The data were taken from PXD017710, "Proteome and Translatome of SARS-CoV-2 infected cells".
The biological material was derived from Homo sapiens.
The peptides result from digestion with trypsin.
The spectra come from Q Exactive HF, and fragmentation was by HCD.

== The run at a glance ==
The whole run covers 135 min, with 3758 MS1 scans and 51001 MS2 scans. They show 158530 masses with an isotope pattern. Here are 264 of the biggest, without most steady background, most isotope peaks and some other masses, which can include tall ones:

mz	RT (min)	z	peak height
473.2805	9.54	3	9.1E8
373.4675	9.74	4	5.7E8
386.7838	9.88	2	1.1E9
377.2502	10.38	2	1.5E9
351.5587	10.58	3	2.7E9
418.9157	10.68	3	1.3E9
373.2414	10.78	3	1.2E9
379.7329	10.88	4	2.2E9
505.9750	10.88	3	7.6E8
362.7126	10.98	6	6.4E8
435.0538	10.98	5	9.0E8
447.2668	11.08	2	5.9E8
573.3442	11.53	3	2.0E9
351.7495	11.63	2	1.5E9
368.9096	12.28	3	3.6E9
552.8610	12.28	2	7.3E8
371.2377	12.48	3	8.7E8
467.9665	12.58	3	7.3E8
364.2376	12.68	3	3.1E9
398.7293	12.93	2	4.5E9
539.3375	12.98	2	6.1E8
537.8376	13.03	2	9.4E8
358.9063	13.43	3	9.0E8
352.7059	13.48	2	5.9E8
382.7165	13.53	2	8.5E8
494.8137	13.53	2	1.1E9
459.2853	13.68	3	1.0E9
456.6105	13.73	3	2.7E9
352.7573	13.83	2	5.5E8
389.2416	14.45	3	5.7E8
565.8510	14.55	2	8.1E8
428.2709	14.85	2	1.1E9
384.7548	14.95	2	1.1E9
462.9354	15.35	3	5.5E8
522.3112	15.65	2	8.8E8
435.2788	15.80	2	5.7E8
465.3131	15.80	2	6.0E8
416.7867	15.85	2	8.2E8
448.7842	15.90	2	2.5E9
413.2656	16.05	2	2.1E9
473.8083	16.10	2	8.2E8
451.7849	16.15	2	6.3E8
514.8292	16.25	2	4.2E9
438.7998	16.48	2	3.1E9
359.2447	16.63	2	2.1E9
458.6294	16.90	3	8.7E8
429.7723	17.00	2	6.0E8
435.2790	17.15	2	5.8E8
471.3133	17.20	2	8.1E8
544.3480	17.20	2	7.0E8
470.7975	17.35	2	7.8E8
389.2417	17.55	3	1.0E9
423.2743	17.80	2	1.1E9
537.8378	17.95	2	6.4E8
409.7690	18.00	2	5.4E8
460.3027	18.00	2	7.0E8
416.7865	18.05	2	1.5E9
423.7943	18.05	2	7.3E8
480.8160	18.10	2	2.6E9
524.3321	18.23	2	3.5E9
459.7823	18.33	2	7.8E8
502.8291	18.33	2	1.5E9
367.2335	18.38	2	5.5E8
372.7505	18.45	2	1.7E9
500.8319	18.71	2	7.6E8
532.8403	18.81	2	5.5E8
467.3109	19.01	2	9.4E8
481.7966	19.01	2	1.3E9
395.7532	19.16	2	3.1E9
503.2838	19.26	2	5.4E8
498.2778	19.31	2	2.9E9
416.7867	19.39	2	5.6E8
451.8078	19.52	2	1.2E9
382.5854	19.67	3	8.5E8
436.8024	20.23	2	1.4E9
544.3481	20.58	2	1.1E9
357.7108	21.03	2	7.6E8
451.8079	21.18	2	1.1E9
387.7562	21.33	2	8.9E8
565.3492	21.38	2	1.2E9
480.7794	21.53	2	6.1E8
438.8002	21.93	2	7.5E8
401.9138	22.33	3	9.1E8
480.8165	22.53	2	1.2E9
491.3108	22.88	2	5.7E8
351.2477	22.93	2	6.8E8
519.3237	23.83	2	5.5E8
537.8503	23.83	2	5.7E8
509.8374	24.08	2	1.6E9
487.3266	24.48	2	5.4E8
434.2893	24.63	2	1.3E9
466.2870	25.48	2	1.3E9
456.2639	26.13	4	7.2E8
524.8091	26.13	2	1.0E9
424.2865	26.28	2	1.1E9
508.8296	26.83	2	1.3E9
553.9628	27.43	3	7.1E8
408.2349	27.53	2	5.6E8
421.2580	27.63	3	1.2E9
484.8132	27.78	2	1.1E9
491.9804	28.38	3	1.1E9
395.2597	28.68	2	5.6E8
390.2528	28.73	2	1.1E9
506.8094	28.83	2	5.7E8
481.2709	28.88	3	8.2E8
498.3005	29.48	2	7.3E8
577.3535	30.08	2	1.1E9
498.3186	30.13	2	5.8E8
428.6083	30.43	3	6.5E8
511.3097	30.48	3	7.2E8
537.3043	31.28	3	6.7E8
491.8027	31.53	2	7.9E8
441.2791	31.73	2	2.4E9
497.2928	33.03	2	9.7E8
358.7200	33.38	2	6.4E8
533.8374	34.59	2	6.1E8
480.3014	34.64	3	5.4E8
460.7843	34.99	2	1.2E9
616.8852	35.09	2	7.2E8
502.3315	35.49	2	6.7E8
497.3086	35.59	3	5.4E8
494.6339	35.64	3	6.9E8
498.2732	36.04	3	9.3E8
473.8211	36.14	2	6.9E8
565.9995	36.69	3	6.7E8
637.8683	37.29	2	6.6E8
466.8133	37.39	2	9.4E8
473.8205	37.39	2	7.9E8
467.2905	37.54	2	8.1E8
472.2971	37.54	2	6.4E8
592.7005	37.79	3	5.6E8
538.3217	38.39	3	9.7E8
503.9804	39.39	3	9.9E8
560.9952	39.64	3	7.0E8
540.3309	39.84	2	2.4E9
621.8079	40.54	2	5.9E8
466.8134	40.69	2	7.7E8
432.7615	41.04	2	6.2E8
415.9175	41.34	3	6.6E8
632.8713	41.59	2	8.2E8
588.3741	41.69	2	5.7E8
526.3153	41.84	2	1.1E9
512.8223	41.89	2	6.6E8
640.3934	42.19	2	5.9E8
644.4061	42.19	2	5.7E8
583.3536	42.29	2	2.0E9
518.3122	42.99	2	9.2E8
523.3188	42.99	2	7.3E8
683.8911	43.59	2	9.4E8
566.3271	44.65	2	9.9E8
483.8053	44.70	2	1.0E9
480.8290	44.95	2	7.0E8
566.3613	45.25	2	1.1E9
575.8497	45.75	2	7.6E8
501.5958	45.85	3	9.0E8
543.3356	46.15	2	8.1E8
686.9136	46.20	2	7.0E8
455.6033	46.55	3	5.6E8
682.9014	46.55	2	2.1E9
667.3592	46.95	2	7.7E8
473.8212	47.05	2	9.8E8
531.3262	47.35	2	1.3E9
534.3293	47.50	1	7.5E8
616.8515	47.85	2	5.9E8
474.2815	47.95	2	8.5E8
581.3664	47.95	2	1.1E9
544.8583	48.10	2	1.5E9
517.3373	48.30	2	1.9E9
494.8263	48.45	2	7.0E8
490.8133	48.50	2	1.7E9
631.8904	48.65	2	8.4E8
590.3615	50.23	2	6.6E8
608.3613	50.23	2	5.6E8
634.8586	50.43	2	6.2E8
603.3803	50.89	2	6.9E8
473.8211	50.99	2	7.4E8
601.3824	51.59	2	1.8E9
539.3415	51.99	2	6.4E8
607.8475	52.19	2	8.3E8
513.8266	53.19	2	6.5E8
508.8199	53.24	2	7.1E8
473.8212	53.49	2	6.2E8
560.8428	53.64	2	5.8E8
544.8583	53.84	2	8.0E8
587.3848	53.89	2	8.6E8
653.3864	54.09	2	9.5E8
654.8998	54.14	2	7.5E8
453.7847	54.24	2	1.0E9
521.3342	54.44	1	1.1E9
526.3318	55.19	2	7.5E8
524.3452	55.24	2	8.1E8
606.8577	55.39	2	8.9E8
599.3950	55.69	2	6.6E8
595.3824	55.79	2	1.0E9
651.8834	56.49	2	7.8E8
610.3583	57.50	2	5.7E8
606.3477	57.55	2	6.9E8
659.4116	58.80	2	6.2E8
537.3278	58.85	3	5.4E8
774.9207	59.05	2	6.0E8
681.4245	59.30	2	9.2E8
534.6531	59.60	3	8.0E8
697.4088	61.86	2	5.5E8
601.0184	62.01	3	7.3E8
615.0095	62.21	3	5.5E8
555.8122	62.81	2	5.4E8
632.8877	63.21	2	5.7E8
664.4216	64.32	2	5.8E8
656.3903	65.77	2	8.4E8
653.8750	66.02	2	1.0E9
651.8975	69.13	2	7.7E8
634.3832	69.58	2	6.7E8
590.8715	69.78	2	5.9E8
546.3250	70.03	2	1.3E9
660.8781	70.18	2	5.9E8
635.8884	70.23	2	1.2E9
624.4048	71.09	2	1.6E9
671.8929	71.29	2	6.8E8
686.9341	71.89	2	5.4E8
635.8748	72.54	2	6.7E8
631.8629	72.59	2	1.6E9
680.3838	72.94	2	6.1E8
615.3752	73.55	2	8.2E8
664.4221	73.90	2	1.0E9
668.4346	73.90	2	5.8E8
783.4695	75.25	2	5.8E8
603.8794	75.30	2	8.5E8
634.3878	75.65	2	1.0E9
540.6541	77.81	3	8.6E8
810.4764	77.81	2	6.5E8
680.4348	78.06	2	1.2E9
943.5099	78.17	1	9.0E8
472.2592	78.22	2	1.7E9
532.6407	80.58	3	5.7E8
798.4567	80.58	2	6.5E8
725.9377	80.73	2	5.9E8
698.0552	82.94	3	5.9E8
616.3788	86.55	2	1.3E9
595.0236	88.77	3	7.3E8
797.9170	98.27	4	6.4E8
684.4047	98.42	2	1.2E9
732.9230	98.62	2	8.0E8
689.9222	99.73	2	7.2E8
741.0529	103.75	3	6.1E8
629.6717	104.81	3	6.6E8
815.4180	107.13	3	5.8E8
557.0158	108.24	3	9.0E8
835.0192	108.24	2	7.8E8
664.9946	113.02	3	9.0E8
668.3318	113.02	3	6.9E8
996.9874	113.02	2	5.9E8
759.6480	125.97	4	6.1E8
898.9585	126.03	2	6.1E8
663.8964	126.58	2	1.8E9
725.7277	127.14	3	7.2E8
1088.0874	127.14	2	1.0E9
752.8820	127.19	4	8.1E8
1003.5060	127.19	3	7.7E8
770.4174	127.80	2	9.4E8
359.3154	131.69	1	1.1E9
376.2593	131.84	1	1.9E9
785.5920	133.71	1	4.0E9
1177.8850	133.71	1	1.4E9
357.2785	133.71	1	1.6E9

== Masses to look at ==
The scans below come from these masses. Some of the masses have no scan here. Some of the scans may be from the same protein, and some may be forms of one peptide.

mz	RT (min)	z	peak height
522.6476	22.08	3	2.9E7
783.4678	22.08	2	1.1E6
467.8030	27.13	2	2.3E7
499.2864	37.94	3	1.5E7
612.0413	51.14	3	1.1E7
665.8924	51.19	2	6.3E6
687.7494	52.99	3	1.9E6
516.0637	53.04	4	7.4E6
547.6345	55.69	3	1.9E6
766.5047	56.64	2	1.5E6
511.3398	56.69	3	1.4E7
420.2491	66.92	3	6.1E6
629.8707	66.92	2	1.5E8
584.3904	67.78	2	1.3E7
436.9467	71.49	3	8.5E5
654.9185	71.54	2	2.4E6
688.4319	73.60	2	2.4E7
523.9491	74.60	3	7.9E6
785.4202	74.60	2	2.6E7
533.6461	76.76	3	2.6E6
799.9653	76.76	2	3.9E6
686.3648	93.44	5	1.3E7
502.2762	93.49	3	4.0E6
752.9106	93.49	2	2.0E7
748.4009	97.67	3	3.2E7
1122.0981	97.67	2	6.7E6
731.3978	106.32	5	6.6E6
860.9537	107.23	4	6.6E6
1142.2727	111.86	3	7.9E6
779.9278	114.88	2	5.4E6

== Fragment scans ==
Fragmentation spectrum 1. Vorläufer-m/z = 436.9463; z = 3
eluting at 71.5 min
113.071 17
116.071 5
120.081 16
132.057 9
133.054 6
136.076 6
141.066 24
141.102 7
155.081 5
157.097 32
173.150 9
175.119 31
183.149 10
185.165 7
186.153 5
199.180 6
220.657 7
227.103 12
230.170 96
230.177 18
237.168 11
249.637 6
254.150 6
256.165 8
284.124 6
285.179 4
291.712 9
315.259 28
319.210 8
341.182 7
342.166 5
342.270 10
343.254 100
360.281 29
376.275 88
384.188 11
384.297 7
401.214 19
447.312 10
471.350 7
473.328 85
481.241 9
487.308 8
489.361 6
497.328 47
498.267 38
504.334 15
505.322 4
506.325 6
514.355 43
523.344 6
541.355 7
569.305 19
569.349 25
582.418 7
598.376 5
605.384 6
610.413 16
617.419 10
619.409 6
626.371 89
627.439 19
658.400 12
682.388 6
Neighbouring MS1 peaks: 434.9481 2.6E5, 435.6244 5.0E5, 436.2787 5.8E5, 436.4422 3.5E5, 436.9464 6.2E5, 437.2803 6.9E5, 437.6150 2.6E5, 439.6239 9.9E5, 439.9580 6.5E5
Suggested sequence: [TMT6plex]-LPEGPLPK[TMT6plex]
Match confidence: 90%
Source protein: Protein AHNAK2 (AHNAK2, Q8IVF2)
Ions assigned:
m/z 230.170: tag ion
m/z 237.168: y2++
m/z 284.124: int(PEG)
m/z 315.259: a1
m/z 343.254: b1
m/z 376.275: y1
m/z 473.328: y2
m/z 541.355: a3
m/z 569.349: b3
m/z 598.376: a4
m/z 626.371: b4

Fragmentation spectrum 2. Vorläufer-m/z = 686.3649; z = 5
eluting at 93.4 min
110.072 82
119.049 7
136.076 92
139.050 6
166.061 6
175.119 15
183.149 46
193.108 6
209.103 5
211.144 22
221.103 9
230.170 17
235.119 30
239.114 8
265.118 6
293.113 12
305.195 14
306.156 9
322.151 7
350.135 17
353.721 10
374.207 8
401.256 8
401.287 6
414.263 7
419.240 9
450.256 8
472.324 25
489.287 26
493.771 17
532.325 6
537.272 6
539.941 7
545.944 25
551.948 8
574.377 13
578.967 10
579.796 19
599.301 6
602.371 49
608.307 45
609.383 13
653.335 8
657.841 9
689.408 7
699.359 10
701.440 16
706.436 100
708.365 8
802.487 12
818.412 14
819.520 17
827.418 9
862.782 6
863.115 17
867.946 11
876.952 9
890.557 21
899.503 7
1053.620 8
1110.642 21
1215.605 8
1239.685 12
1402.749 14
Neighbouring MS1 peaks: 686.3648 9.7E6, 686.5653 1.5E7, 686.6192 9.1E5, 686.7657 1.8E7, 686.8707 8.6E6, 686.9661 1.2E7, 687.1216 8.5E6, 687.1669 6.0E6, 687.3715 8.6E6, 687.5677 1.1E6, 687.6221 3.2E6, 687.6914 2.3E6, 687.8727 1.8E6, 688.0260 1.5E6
Suggested sequence: [TMT6plex]-TTGIVMDSGDGVTHIVPIYEGYALPHAILR via the M+3 peak
Match confidence: 90%
Source protein: Beta-actin-like protein 2 (ACTBL2, Q562R1)
Ions assigned:
m/z 110.072: imm. H
m/z 136.076: imm. Y
m/z 175.119: y1
m/z 183.149: int(PI-CO)
m/z 209.103: int(HA)
m/z 211.144: int(PI)
m/z 221.103: int(TH-H2O)
m/z 230.170: tag ion
m/z 235.119: int(PH)
m/z 239.114: int(TH)
m/z 265.118: int(YE-CO)
m/z 293.113: int(YE)
m/z 305.195: y5++
m/z 306.156: int(PHA)
m/z 350.135: int(YEG)
m/z 353.721: y6++
m/z 374.207: int(PIY)
m/z 401.287: y3
m/z 419.240: int(ALPH)
m/z 472.324: y4
m/z 489.287: b3
m/z 532.325: int(PHAIL)
m/z 574.377: a4
m/z 602.371: b4
m/z 609.383: y5
m/z 689.408: y6-NH3
m/z 701.440: b5
m/z 706.436: y6
m/z 802.487: y7-NH3
m/z 819.520: y7
m/z 890.557: y8
m/z 1053.620: y9
m/z 1110.642: y10
m/z 1239.685: y11
m/z 1402.749: y12

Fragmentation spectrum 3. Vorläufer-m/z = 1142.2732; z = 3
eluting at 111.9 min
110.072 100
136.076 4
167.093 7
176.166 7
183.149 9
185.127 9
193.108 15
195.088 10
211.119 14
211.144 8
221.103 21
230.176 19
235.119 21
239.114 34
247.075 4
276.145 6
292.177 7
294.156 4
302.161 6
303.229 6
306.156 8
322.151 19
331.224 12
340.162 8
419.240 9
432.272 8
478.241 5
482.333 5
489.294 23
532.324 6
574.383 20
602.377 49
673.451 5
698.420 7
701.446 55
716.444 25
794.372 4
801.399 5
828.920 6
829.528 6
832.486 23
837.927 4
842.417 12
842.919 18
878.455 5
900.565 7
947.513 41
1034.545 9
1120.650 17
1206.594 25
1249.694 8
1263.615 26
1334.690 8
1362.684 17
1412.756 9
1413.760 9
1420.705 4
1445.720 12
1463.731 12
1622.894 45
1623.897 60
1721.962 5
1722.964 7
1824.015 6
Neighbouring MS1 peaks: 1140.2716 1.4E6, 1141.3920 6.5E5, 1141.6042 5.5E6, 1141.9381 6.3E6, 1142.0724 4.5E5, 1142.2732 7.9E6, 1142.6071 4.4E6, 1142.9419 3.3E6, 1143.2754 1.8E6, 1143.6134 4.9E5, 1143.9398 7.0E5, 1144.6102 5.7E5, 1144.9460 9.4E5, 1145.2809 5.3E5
Suggested sequence: [TMT6plex]-TTGIVMDSGDGVTHIVPIYEGYALPHAILR
Match confidence: 90%
Source protein: Beta-actin-like protein 2 (ACTBL2, Q562R1)
Ions assigned:
m/z 110.072: imm. H
m/z 136.076: imm. Y
m/z 183.149: int(PI-CO)
m/z 211.119: int(TH-CO)
m/z 211.144: int(PI)
m/z 221.103: int(TH-H2O)
m/z 235.119: int(PH)
m/z 239.114: int(TH)
m/z 247.075: int(MD)
m/z 303.229: a1
m/z 306.156: int(PHA)
m/z 331.224: b1
m/z 419.240: int(ALPH)
m/z 432.272: b2
m/z 489.294: b3
m/z 532.324: int(PHAIL)
m/z 574.383: a4
m/z 602.377: b4
m/z 673.451: a5
m/z 701.446: b5
m/z 832.486: b6
m/z 947.513: b7
m/z 1034.545: b8
m/z 1206.594: b10
m/z 1263.615: b11
m/z 1334.690: a12
m/z 1362.684: b12
m/z 1445.720: b13-H2O
m/z 1463.731: b13

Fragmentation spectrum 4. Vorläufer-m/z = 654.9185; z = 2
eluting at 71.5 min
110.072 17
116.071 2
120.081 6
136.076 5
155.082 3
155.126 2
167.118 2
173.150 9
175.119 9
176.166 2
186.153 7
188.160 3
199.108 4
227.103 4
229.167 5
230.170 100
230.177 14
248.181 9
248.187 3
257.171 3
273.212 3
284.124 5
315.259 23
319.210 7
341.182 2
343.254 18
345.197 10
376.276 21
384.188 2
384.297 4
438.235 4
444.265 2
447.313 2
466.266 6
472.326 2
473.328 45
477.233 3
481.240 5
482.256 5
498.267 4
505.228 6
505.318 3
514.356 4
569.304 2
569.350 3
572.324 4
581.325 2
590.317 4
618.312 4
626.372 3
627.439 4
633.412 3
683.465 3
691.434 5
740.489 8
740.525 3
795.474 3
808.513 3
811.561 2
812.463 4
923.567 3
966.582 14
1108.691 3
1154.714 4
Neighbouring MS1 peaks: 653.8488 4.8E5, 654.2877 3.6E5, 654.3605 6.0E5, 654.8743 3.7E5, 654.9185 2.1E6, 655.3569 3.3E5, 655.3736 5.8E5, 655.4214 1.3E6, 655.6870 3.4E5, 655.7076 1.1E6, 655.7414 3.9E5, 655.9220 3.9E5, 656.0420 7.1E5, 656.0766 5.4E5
Same neutral mass as scan 1, in a different charge state and at about the same time. Shared peaks include that scan's b1, b3, b4, y1 and y2.
Suggested sequence: [TMT6plex]-LPEGPLPK[TMT6plex]
Match confidence: 98%
Source protein: Protein AHNAK2 (AHNAK2, Q8IVF2)
Ions assigned:
m/z 230.170: tag ion
m/z 284.124: int(PEG)
m/z 315.259: a1
m/z 343.254: b1
m/z 376.276: y1
m/z 473.328: y2
m/z 569.350: b3
m/z 626.372: b4
m/z 683.465: y4
m/z 740.489: y5
m/z 966.582: y7

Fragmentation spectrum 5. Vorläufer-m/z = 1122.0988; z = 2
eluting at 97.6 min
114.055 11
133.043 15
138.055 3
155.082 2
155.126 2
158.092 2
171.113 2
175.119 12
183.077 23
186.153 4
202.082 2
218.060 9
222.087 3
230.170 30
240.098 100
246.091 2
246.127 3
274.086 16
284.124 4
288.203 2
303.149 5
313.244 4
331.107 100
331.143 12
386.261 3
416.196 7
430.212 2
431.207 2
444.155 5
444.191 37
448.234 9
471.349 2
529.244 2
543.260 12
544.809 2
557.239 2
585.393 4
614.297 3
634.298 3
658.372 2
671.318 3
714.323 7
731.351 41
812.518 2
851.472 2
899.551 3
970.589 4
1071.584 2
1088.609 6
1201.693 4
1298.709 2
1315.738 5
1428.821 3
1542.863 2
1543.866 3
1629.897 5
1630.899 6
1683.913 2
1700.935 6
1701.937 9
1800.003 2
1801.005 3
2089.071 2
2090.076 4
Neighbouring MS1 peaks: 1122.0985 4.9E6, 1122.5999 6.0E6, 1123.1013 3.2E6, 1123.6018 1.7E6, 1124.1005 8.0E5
Suggested sequence: [Acetyl]-AC[Carbamidomethyl]GLVASNLNLK[TMT6plex]PGEC[Carbamidomethyl]LR
Match confidence: 99%
Source protein: Galectin-1 (LGALS1, P09382)
Ions assigned:
m/z 114.055: b1
m/z 133.043: imm. C(cam)
m/z 155.082: int(PG)
m/z 158.092: y1-NH3
m/z 171.113: int(GL)
m/z 175.119: y1
m/z 202.082: int(SN)
m/z 218.060: int(C[Carbamidomethyl]G)
m/z 230.170: tag ion
m/z 246.091: a2
m/z 274.086: b2
m/z 284.124: int(PGE)
m/z 288.203: y2
m/z 331.107: b3
m/z 331.143: int(C[Carbamidomethyl]GL)
m/z 416.196: a4
m/z 430.212: int(C[Carbamidomethyl]GLV)
m/z 431.207: y3-NH3
m/z 444.155: int(PGEC[Carbamidomethyl])
m/z 444.191: b4
m/z 448.234: y3
m/z 471.349: int(LK[TMT6plex])
m/z 543.260: b5
m/z 557.239: int(PGEC[Carbamidomethyl]L)
m/z 585.393: int(NLK[TMT6plex])
m/z 614.297: b6
m/z 634.298: y5
m/z 658.372: y9++
m/z 714.323: y6-NH3
m/z 731.351: y6
m/z 1071.584: y7-NH3
m/z 1088.609: y7
m/z 1201.693: y8
m/z 1298.709: y9-NH3
m/z 1315.738: y9
m/z 1428.821: y10
m/z 1542.863: y11
m/z 1543.866: y11 iso1
m/z 1629.897: y12
m/z 1630.899: y12 iso1
m/z 1683.913: y13-NH3
m/z 1700.935: y13
m/z 1701.937: y13 iso1
m/z 1800.003: y14
m/z 1801.005: y14 iso1

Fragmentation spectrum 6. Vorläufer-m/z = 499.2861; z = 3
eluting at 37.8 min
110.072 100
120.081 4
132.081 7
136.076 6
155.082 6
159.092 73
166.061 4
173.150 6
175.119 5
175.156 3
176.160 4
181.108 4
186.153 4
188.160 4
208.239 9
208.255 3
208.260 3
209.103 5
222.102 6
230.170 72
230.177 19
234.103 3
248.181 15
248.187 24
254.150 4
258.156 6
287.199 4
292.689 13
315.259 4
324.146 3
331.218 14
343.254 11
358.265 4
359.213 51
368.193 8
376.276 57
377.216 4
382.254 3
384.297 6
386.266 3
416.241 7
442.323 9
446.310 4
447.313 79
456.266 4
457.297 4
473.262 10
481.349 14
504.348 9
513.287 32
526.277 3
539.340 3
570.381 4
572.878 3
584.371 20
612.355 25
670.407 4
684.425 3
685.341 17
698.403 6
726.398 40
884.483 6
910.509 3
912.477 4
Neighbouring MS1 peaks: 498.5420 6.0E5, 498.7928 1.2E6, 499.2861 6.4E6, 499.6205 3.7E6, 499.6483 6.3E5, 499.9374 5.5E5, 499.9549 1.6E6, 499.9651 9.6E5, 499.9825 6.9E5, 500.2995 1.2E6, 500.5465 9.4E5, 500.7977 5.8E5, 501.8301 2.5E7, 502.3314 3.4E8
Suggested sequence: [TMT6plex]-EPGVNWHAK[TMT6plex]
Match confidence: 99%
Source protein: Opioid growth factor receptor (OGFR, Q9NZT2)
Ions assigned:
m/z 110.072: imm. H
m/z 155.082: int(PG)
m/z 159.092: imm. W
m/z 181.108: int(HA-CO)
m/z 209.103: int(HA)
m/z 230.170: tag ion
m/z 254.150: int(PGV)
m/z 292.689: y3++
m/z 324.146: int(WH)
m/z 331.218: a1
m/z 358.265: y1-H2O
m/z 359.213: b1
m/z 368.193: int(PGVN)
m/z 376.276: y1
m/z 377.216: y4-NH3++
m/z 447.313: y2
m/z 456.266: b2
m/z 513.287: b3
m/z 584.371: y3
m/z 612.355: b4
m/z 698.403: a5
m/z 726.398: b5
m/z 884.483: a6
m/z 912.477: b6

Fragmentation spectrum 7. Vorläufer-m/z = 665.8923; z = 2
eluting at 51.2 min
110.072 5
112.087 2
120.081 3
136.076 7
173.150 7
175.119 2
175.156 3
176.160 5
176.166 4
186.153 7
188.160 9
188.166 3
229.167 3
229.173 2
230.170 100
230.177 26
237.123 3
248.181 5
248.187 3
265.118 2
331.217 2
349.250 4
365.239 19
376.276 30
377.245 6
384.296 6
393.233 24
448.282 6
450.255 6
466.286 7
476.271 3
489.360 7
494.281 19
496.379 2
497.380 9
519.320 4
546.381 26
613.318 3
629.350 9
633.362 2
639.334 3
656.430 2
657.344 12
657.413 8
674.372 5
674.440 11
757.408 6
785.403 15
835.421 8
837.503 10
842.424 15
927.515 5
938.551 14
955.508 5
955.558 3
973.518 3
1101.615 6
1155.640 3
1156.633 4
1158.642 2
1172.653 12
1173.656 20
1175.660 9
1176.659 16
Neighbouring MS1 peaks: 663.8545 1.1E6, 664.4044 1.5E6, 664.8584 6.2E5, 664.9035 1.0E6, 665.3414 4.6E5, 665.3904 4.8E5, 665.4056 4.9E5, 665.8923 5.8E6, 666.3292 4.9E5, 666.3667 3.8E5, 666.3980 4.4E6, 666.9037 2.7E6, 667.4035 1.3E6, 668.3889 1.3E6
Suggested sequence: [TMT6plex]-YTYQGLK[TMT6plex]
Match confidence: 99%
Source protein: Signal transducer and activator of transcription 2 (STAT2, P52630)
Ions assigned:
m/z 136.076: imm. Y
m/z 230.170: tag ion
m/z 237.123: int(TY-CO)
m/z 265.118: int(TY)
m/z 365.239: a1
m/z 376.276: y1
m/z 393.233: b1
m/z 466.286: a2
m/z 476.271: b2-H2O
m/z 489.360: y2
m/z 494.281: b2
m/z 546.381: y3
m/z 629.350: a3
m/z 639.334: b3-H2O
m/z 656.430: y4-H2O
m/z 657.344: b3
m/z 657.413: y4-NH3
m/z 674.440: y4
m/z 757.408: a4
m/z 785.403: b4
m/z 837.503: y5
m/z 842.424: b5
m/z 927.515: a6
m/z 938.551: y6
m/z 955.508: b6

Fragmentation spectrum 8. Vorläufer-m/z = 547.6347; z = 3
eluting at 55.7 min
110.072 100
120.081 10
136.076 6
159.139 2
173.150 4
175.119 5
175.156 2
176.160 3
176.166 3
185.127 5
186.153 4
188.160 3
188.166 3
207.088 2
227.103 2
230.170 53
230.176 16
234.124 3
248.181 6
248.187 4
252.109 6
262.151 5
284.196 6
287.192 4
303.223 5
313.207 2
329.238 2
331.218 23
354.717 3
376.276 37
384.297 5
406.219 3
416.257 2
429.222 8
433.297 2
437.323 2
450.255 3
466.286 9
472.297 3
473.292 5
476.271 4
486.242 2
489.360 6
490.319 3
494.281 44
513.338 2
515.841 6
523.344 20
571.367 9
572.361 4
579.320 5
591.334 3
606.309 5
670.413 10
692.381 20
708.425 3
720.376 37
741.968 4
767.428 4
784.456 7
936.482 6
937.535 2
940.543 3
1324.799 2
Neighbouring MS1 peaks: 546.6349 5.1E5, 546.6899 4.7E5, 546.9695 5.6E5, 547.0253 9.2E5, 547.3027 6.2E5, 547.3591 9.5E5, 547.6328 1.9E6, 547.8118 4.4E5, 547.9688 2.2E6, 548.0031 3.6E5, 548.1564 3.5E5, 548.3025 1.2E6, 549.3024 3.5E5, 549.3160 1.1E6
Suggested sequence: [TMT6plex]-TYPEHNFFK[TMT6plex]
Match confidence: 99%
Source protein: Ecotropic viral integration site 5 protein homolog (EVI5, O60447)
Ions assigned:
m/z 110.072: imm. H
m/z 120.081: imm. F
m/z 136.076: imm. Y
m/z 227.103: int(PE)
m/z 230.170: tag ion
m/z 252.109: int(HN)
m/z 303.223: a1
m/z 331.218: b1
m/z 376.276: y1
m/z 429.222: b5++
m/z 466.286: a2
m/z 476.271: b2-H2O
m/z 486.242: b6++
m/z 494.281: b2
m/z 523.344: y2
m/z 591.334: b3
m/z 670.413: y3
m/z 692.381: a4
m/z 720.376: b4
m/z 767.428: y4-NH3
m/z 784.456: y4

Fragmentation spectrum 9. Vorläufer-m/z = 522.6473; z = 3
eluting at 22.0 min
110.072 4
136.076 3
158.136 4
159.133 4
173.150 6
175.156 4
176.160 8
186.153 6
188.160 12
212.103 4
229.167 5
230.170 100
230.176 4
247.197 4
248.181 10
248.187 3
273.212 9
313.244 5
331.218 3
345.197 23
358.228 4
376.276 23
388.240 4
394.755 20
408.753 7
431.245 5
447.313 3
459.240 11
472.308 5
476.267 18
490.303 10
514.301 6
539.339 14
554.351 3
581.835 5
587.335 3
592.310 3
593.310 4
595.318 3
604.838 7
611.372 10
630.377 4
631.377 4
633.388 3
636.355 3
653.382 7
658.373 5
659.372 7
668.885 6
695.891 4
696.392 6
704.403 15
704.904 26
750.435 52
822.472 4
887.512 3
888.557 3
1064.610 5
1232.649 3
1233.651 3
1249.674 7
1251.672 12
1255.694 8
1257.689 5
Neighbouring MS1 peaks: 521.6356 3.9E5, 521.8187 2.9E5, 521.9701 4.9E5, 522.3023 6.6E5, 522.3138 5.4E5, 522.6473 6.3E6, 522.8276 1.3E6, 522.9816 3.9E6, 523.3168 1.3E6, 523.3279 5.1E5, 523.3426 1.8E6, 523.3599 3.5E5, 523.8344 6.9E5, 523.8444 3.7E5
Suggested sequence: [TMT6plex]-DNK[TMT6plex]PNYK[TMT6plex]
Match confidence: 99%
Source protein: Pescadillo homolog (PES1, O00541)
Ions assigned:
m/z 136.076: imm. Y
m/z 230.170: tag ion
m/z 345.197: b1
m/z 376.276: y1
m/z 408.753: b3++
m/z 431.245: a2
m/z 459.240: b2
m/z 514.301: b5++
m/z 539.339: y2
m/z 554.351: y5++
m/z 611.372: y6++
m/z 636.355: y3-NH3
m/z 653.382: y3
m/z 750.435: y4

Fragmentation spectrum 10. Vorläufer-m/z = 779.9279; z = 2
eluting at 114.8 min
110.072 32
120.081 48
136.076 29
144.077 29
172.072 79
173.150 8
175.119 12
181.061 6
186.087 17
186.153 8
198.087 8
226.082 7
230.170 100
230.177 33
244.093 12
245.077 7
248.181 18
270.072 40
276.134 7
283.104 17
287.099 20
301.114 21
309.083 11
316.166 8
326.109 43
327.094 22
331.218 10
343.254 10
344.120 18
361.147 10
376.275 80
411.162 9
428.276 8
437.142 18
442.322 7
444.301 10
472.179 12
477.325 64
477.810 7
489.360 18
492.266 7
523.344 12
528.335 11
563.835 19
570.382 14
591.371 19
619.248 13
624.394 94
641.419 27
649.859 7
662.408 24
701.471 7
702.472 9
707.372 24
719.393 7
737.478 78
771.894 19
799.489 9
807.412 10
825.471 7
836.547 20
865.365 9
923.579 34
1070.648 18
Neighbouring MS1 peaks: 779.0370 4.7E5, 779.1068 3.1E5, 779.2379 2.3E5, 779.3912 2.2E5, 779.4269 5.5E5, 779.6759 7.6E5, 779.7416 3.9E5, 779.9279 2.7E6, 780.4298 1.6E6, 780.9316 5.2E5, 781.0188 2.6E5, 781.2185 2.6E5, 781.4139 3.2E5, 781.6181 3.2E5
Suggested sequence: unidentified

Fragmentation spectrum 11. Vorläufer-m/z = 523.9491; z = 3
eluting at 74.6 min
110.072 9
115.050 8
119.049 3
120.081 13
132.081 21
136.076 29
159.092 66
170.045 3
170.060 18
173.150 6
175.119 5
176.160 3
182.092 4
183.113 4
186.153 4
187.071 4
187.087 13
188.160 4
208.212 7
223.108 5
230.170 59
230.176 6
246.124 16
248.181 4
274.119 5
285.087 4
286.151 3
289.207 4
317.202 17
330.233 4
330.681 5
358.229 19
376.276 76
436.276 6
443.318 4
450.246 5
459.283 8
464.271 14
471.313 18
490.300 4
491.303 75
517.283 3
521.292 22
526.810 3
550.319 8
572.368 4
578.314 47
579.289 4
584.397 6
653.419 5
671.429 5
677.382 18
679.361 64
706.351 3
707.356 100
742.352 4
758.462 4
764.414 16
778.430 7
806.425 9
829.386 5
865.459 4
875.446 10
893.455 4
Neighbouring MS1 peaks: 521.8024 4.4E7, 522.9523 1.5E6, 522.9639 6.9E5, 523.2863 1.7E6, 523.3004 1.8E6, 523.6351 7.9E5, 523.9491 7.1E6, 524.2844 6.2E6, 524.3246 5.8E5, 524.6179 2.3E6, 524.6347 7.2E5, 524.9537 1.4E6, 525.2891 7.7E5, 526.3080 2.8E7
Suggested sequence: [TMT6plex]-SFGGEVSWDK[TMT6plex]
Match confidence: 99%
Source protein: Pescadillo homolog (PES1, O00541)
Ions assigned:
m/z 115.050: int(GG)
m/z 120.081: imm. F
m/z 159.092: imm. W
m/z 187.071: int(GE)
m/z 230.170: tag ion
m/z 246.124: int(SW-CO)
m/z 274.119: int(SW)
m/z 289.207: a1
m/z 317.202: b1
m/z 330.681: y3-NH3++
m/z 376.276: y1
m/z 436.276: a2
m/z 464.271: b2
m/z 491.303: y2
m/z 521.292: b3
m/z 550.319: a4
m/z 578.314: b4
m/z 677.382: y3
m/z 679.361: a5
m/z 707.356: b5
m/z 764.414: y4
m/z 778.430: a6
m/z 806.425: b6
m/z 865.459: a7
m/z 875.446: b7-H2O
m/z 893.455: b7

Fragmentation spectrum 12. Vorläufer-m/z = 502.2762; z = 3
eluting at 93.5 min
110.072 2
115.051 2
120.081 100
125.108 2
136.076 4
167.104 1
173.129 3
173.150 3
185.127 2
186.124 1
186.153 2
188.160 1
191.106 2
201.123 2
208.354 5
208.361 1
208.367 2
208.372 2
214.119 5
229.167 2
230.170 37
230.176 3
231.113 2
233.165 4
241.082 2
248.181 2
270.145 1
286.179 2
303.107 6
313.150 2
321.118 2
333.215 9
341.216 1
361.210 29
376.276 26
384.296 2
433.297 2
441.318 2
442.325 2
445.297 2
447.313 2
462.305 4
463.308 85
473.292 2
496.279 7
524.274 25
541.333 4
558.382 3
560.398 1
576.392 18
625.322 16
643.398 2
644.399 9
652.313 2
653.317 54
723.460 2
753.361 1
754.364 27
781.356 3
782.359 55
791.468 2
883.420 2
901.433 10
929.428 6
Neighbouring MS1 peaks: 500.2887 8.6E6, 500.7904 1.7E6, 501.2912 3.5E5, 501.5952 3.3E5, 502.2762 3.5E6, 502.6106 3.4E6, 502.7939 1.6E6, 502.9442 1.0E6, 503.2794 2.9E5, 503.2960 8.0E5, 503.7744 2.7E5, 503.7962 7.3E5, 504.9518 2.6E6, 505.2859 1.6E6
Suggested sequence: [TMT6plex]-MYEEFLSK[TMT6plex]
Match confidence: 99%
Source protein: cAMP-dependent protein kinase type I-alpha regulatory subunit (PRKAR1A, P10644) (or a close relative)
Ions assigned:
m/z 120.081: imm. F
m/z 136.076: imm. Y
m/z 173.129: int(LS-CO)
m/z 201.123: int(LS)
m/z 230.170: tag ion
m/z 333.215: a1
m/z 361.210: b1
m/z 376.276: y1
m/z 445.297: y2-H2O
m/z 463.308: y2
m/z 524.274: b2
m/z 558.382: y3-H2O
m/z 576.392: y3
m/z 625.322: a3
m/z 653.317: b3
m/z 723.460: y4
m/z 754.364: a4
m/z 782.359: b4
m/z 901.433: a5
m/z 929.428: b5

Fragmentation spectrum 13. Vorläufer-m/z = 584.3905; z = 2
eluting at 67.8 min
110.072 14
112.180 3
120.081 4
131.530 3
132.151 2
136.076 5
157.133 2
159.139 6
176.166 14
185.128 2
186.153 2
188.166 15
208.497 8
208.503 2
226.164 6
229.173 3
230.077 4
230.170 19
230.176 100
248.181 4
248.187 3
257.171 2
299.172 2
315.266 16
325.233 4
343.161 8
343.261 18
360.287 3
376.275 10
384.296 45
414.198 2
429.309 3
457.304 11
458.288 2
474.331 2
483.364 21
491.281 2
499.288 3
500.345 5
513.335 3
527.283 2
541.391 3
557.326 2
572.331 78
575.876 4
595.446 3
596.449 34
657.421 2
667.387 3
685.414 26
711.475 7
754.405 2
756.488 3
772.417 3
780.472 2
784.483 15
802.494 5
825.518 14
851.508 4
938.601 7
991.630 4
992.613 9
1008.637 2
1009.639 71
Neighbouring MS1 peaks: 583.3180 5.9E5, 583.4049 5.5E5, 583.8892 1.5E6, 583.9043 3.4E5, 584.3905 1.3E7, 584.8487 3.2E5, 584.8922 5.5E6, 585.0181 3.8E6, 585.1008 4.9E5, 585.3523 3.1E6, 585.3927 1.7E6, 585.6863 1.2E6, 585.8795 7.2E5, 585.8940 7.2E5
Suggested sequence: unidentified

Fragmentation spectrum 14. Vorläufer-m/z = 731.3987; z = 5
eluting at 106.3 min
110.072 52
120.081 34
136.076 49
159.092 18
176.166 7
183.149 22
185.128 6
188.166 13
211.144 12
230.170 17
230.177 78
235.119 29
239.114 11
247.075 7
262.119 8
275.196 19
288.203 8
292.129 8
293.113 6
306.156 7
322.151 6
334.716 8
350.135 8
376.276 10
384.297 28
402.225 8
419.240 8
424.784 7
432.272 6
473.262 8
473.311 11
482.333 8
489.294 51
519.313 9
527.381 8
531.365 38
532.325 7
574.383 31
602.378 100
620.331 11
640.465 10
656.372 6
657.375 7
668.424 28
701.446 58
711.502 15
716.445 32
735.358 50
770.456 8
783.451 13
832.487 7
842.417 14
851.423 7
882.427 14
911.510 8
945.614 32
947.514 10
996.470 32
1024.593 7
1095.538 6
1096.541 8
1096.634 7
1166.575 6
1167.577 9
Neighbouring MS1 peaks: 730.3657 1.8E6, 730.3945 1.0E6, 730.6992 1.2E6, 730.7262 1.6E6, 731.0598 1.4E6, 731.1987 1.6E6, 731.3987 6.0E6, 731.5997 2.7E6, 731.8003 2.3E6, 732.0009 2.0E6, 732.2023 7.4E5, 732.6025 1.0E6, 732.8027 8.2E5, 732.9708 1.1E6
Suggested sequence: [TMT6plex]-TTGIVMDSGDGVTHIVPIYEGYALPHAILRLD
Match confidence: 50%
Close rivals: something else (confidence 50%)
Source protein: Beta-actin-like protein 2 (ACTBL2, Q562R1), if the peptide is right
Ions assigned:
m/z 110.072: imm. H
m/z 136.076: imm. Y
m/z 230.170: tag ion
m/z 432.272: b2
m/z 489.294: b3
m/z 574.383: a4
m/z 602.378: b4
m/z 701.446: b5
m/z 832.487: b6
m/z 947.514: b7

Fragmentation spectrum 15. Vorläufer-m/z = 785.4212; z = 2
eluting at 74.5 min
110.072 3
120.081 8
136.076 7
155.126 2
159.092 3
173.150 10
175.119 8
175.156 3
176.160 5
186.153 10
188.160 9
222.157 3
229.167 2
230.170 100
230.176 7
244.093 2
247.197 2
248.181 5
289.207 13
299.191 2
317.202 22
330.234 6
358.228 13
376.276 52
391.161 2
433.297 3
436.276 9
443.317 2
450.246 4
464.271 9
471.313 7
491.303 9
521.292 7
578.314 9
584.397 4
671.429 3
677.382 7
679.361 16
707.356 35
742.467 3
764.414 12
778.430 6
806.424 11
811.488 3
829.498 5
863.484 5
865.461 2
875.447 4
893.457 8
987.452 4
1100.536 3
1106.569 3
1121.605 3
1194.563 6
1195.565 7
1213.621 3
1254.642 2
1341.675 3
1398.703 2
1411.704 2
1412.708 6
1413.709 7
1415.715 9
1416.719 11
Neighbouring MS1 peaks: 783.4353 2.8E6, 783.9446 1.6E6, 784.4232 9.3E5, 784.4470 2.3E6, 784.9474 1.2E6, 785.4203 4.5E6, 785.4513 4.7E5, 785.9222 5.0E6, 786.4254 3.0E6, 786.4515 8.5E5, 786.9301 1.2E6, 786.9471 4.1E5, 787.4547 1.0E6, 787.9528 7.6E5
The same neutral mass as scan 11, in a different charge state and at about the same time. Recurring here: scan 11's b4, b5, b6, b7, y1, y2, y3 and y4.
Suggested sequence: [TMT6plex]-SFGGEVSWDK[TMT6plex]
Match confidence: 99%
Source protein: Pescadillo homolog (PES1, O00541)
Ions assigned:
m/z 120.081: imm. F
m/z 159.092: imm. W
m/z 230.170: tag ion
m/z 244.093: int(GGE)
m/z 289.207: a1
m/z 317.202: b1
m/z 376.276: y1
m/z 391.161: int(FGGE)
m/z 436.276: a2
m/z 464.271: b2
m/z 491.303: y2
m/z 521.292: b3
m/z 578.314: b4
m/z 677.382: y3
m/z 679.361: a5
m/z 707.356: b5
m/z 764.414: y4
m/z 778.430: a6
m/z 806.424: b6
m/z 863.484: y5
m/z 865.461: a7
m/z 875.447: b7-H2O
m/z 893.457: b7
m/z 1106.569: y8
m/z 1194.563: b9
m/z 1195.565: b9 iso1

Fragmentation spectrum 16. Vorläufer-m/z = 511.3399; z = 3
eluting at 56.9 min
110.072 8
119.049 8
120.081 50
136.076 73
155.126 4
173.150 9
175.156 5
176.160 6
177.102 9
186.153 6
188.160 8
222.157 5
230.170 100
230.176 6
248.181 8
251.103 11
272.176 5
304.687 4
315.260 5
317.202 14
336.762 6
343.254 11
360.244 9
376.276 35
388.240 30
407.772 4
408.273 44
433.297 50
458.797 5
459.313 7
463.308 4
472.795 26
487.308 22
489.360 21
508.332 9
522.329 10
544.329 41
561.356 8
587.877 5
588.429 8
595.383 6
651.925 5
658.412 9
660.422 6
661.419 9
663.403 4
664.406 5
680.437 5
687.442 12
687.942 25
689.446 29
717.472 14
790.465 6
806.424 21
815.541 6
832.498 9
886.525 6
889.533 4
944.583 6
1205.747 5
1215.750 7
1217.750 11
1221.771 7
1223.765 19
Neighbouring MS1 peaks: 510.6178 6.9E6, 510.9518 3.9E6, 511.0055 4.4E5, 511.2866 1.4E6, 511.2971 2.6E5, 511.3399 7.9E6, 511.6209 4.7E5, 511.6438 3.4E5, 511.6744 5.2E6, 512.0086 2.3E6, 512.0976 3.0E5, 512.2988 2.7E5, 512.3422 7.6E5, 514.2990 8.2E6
Suggested sequence: [TMT6plex]-LK[TMT6plex]DEVLK[TMT6plex]
Match confidence: 99%
Source protein: Small ribosomal subunit protein uS5 (RPS2, P15880) (or a close relative)
Ions assigned:
m/z 230.170: tag ion
m/z 315.260: a1
m/z 343.254: b1
m/z 376.276: y1
m/z 408.273: b3++
m/z 472.795: b4++
m/z 489.360: y2
m/z 522.329: b5++
m/z 588.429: y3
m/z 595.383: y6++
m/z 717.472: y4
m/z 815.541: b3
m/z 832.498: y5
m/z 944.583: b4
Likely also present: [TMT6plex]-SAVGFDYQGK[TMT6plex] (3+, m/z 510.62): b2 388.240, y2 433.297, b3 487.308, b4 544.329, y3 561.356, b6 806.424

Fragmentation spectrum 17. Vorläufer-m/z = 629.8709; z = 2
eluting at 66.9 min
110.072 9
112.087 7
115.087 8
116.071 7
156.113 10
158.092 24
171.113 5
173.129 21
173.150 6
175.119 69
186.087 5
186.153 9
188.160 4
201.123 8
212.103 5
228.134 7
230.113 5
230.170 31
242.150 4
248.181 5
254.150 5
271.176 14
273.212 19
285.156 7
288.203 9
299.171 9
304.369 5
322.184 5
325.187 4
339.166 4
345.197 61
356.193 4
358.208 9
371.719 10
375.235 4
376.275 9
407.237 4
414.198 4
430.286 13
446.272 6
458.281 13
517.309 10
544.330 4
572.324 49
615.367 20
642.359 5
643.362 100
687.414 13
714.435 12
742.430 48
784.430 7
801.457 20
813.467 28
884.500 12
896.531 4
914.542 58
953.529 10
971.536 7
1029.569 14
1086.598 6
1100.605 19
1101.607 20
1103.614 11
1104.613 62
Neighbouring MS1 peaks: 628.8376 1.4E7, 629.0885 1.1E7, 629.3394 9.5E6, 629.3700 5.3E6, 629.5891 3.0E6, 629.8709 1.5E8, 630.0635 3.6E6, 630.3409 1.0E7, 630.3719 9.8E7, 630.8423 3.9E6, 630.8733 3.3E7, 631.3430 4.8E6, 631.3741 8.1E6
Suggested sequence: [TMT6plex]-DINAVAASLR
Match confidence: 99%
Source protein: eIF5-mimic protein 2 (BZW1, Q7L1Q6)
Ions assigned:
m/z 112.087: imm. R-NH3
m/z 158.092: y1-NH3
m/z 171.113: int(AV)
m/z 173.129: int(SL-CO)
m/z 175.119: y1
m/z 186.087: int(NA)
m/z 201.123: int(SL)
m/z 212.103: int(AAS-H2O)
m/z 228.134: int(IN)
m/z 230.113: int(AAS)
m/z 230.170: tag ion
m/z 242.150: int(AVA)
m/z 271.176: y2-NH3
m/z 285.156: int(NAV)
m/z 288.203: y2
m/z 299.171: int(INA)
m/z 345.197: b1
m/z 356.193: int(NAVA)
m/z 358.208: y3-NH3
m/z 375.235: y3
m/z 430.286: a2
m/z 446.272: y4
m/z 458.281: b2
m/z 517.309: y5
m/z 544.330: a3
m/z 572.324: b3
m/z 615.367: a4
m/z 643.362: b4
m/z 687.414: y7
m/z 714.435: a5
m/z 742.430: b5
m/z 784.430: y8-NH3
m/z 801.457: y8
m/z 813.467: b6
m/z 884.500: b7
m/z 896.531: y9-H2O
m/z 914.542: y9
m/z 953.529: b8-H2O
m/z 971.536: b8

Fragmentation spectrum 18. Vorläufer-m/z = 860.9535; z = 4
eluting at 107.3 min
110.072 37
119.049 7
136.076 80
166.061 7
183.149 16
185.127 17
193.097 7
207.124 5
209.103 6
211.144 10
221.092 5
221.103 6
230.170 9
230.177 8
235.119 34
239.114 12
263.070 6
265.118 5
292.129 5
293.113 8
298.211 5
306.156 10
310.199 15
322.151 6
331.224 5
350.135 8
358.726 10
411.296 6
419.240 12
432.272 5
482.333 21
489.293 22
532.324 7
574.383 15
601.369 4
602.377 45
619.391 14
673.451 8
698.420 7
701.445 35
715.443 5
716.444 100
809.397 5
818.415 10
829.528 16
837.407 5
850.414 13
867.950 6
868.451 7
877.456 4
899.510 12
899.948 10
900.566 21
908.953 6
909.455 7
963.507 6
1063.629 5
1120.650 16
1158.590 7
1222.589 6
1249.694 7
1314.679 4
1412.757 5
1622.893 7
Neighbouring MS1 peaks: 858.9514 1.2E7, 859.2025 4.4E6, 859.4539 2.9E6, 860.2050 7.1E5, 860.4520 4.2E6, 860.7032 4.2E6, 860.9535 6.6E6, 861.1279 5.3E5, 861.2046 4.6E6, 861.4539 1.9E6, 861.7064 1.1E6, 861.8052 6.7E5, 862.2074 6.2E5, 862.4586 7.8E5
Suggested sequence: no confident match

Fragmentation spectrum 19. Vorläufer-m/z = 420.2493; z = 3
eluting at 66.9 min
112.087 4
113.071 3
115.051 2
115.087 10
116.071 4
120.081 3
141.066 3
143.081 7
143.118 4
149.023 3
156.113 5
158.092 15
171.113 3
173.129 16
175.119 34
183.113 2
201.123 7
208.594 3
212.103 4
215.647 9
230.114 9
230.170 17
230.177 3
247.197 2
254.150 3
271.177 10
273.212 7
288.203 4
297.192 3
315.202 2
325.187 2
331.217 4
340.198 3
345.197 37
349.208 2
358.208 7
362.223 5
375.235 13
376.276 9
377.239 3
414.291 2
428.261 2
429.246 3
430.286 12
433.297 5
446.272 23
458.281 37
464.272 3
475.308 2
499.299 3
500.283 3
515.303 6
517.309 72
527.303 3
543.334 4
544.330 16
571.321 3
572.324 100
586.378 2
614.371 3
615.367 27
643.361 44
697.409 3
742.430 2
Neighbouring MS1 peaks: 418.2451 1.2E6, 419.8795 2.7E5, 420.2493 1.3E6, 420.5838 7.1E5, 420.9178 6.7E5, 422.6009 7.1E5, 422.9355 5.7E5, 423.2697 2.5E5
Same neutral mass as scan 17, at another charge and at about the same time. Shared peaks include scan 17's b3, b4, b5, y1, y2, y3, y4 and y5.
Suggested sequence: [TMT6plex]-DINAVAASLR
Match confidence: 99%
Source protein: eIF5-mimic protein 2 (BZW1, Q7L1Q6)
Ions assigned:
m/z 112.087: imm. R-NH3
m/z 115.087: int(AA-CO)
m/z 143.081: int(AA)
m/z 143.118: int(AV-CO)
m/z 158.092: y1-NH3
m/z 171.113: int(AV)
m/z 173.129: int(SL-CO)
m/z 175.119: y1
m/z 183.113: int(SL-H2O)
m/z 201.123: int(SL)
m/z 212.103: int(AAS-H2O)
m/z 230.114: int(AAS)
m/z 230.170: tag ion
m/z 271.177: y2-NH3
m/z 288.203: y2
m/z 345.197: b1
m/z 358.208: y3-NH3
m/z 375.235: y3
m/z 428.261: y4-H2O
m/z 429.246: y4-NH3
m/z 430.286: a2
m/z 446.272: y4
m/z 458.281: b2
m/z 499.299: y5-H2O
m/z 500.283: y5-NH3
m/z 517.309: y5
m/z 544.330: a3
m/z 572.324: b3
m/z 615.367: a4
m/z 643.361: b4
m/z 742.430: b5

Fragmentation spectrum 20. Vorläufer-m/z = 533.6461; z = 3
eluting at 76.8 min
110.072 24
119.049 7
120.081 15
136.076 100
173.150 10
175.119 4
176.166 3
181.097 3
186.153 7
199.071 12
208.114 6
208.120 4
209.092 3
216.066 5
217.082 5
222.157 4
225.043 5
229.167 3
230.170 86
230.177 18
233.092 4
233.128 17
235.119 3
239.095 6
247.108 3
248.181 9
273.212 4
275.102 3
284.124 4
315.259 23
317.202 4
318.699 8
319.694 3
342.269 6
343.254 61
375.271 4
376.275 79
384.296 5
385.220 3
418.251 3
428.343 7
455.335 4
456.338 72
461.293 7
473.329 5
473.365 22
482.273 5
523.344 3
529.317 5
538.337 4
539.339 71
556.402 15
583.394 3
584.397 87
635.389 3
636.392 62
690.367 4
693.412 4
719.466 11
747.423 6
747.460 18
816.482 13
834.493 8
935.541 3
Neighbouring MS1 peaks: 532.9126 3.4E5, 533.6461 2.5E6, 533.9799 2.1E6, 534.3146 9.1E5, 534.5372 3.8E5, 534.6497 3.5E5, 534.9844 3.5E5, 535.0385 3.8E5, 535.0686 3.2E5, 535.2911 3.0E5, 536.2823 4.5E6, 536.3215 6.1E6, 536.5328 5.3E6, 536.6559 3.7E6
Suggested sequence: [TMT6plex]-ILQYSEPYK[TMT6plex]
Match confidence: 99%
Source protein: Protein AHNAK2 (AHNAK2, Q8IVF2)
Ions assigned:
m/z 136.076: imm. Y
m/z 199.071: int(SE-H2O)
m/z 217.082: int(SE)
m/z 230.170: tag ion
m/z 315.259: a1
m/z 318.699: y3++
m/z 343.254: b1
m/z 376.275: y1
m/z 428.343: a2
m/z 456.338: b2
m/z 539.339: y2
m/z 556.402: a3
m/z 584.397: b3
m/z 636.392: y3
m/z 719.466: a4
m/z 747.423: y4-H2O
m/z 747.460: b4
m/z 816.482: b5-H2O
m/z 834.493: b5

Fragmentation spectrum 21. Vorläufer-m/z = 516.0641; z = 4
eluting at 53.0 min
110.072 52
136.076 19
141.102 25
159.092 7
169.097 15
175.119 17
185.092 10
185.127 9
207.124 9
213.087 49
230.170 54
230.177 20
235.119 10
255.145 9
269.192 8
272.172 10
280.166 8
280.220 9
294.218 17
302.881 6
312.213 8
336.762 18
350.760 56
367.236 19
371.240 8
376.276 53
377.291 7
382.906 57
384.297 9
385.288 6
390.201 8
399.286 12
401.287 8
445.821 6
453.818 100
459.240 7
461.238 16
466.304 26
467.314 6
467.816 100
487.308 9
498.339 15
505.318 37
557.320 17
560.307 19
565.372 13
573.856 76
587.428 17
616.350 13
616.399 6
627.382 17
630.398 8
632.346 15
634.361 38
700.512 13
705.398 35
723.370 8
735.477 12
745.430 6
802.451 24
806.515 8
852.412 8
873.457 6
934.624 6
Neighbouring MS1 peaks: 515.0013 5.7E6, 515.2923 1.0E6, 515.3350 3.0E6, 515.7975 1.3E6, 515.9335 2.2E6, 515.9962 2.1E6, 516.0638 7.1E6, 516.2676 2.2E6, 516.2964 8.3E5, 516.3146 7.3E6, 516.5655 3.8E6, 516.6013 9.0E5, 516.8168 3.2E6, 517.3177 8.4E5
Suggested sequence: [TMT6plex]-K[TMT6plex]LPHPDLPAEEK[TMT6plex]
Match confidence: 99%
Source protein: Ubiquitin carboxyl-terminal hydrolase 39 (USP39, Q53GS9)
Ions assigned:
m/z 110.072: imm. H
m/z 141.102: int(PA-CO)
m/z 169.097: int(PA)
m/z 185.092: int(PD-CO)
m/z 207.124: int(PH-CO)
m/z 213.087: int(PD)
m/z 230.170: tag ion
m/z 235.119: int(PH)
m/z 294.218: b1++
m/z 312.213: b4+++
m/z 350.760: b2++
m/z 376.276: y1
m/z 382.906: b6+++
m/z 399.286: b3++
m/z 467.816: b4++
m/z 487.308: y2-H2O
m/z 505.318: y2
m/z 573.856: b6++
m/z 587.428: b1
m/z 616.350: y3-H2O
m/z 630.398: b7++
m/z 634.361: y3
m/z 700.512: b2
m/z 705.398: y4
m/z 802.451: y5
m/z 934.624: b4

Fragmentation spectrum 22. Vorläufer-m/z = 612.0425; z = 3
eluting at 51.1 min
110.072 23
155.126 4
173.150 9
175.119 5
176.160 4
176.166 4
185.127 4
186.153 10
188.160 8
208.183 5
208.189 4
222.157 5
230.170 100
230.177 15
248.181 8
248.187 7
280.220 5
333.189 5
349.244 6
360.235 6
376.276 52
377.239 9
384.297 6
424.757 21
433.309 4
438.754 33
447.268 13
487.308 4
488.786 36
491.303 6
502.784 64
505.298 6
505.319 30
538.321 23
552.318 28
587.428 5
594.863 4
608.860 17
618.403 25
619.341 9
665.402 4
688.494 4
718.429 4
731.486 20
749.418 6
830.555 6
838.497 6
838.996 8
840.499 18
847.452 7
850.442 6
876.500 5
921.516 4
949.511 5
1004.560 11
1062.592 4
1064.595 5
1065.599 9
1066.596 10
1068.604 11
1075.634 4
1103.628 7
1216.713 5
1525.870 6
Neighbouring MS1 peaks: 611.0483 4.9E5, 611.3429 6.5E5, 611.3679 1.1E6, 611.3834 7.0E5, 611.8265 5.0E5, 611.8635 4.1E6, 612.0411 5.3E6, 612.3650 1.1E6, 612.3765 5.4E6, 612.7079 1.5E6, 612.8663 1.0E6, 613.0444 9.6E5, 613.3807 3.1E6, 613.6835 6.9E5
Suggested sequence: [TMT6plex]-K[TMT6plex]C[Carbamidomethyl]EQVLIEK[TMT6plex]
Match confidence: 99%
Source protein: Cullin-1 (CUL1, Q13616)
Ions assigned:
m/z 230.170: tag ion
m/z 376.276: y1
m/z 438.754: b3++
m/z 487.308: y2-H2O
m/z 502.784: b4++
m/z 505.319: y2
m/z 552.318: b5++
m/z 587.428: b1
m/z 608.860: b6++
m/z 618.403: y3
m/z 665.402: b7++
m/z 731.486: y4
m/z 830.555: y5
m/z 876.500: b3
m/z 1004.560: b4
m/z 1075.634: a5
m/z 1103.628: b5
m/z 1216.713: b6

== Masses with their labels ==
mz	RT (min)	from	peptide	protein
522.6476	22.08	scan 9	[TMT6plex]-DNK[TMT6plex]PNYK[TMT6plex]	PES1
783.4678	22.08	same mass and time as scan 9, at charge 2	[TMT6plex]-DNK[TMT6plex]PNYK[TMT6plex]	PES1
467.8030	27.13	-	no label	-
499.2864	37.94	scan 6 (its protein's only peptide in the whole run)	[TMT6plex]-EPGVNWHAK[TMT6plex]	OGFR (rests on one peptide)
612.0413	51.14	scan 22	[TMT6plex]-K[TMT6plex]C[Carbamidomethyl]EQVLIEK[TMT6plex]	CUL1
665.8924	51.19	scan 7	[TMT6plex]-YTYQGLK[TMT6plex]	STAT2
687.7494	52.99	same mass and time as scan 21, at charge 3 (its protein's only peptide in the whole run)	[TMT6plex]-K[TMT6plex]LPHPDLPAEEK[TMT6plex]	USP39 (rests on one peptide)
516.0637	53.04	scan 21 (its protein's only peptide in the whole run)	[TMT6plex]-K[TMT6plex]LPHPDLPAEEK[TMT6plex]	USP39 (rests on one peptide)
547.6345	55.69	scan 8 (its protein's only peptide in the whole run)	[TMT6plex]-TYPEHNFFK[TMT6plex]	EVI5 (rests on one peptide)
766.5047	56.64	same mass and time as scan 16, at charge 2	[TMT6plex]-LK[TMT6plex]DEVLK[TMT6plex]	RPS2 (or a close relative)
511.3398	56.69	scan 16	[TMT6plex]-LK[TMT6plex]DEVLK[TMT6plex]	RPS2 (or a close relative)
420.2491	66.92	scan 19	[TMT6plex]-DINAVAASLR	BZW1
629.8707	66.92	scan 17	[TMT6plex]-DINAVAASLR	BZW1
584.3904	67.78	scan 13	no label	-
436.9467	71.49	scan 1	[TMT6plex]-LPEGPLPK[TMT6plex]	AHNAK2
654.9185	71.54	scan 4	[TMT6plex]-LPEGPLPK[TMT6plex]	AHNAK2
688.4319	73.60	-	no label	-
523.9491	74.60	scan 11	[TMT6plex]-SFGGEVSWDK[TMT6plex]	PES1
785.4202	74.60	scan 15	[TMT6plex]-SFGGEVSWDK[TMT6plex]	PES1
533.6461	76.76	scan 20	[TMT6plex]-ILQYSEPYK[TMT6plex]	AHNAK2
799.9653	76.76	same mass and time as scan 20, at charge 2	[TMT6plex]-ILQYSEPYK[TMT6plex]	AHNAK2
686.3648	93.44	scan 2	[TMT6plex]-TTGIVMDSGDGVTHIVPIYEGYALPHAILR via the M+3 peak	ACTBL2
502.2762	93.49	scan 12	[TMT6plex]-MYEEFLSK[TMT6plex]	PRKAR1A (or a close relative)
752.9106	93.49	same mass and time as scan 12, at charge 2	[TMT6plex]-MYEEFLSK[TMT6plex]	PRKAR1A (or a close relative)
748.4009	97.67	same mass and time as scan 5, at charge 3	[Acetyl]-AC[Carbamidomethyl]GLVASNLNLK[TMT6plex]PGEC[Carbamidomethyl]LR	LGALS1
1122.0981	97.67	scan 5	[Acetyl]-AC[Carbamidomethyl]GLVASNLNLK[TMT6plex]PGEC[Carbamidomethyl]LR	LGALS1
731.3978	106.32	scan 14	[TMT6plex]-TTGIVMDSGDGVTHIVPIYEGYALPHAILRLD (only a guess)	ACTBL2, if the peptide is right
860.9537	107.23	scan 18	no label	-
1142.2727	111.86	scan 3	[TMT6plex]-TTGIVMDSGDGVTHIVPIYEGYALPHAILR	ACTBL2
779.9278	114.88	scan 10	no label	-

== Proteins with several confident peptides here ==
- Scans 1, 4 and 20: 2 peptides of Protein AHNAK2 (AHNAK2, Q8IVF2). These scans cover residues 177-185 and 4201-4208 of its 5795 residues.
- Scans 9, 11 and 15: 2 peptides of Pescadillo homolog (PES1, O00541). These scans cover residues 109-115 and 349-358 of its 588 residues.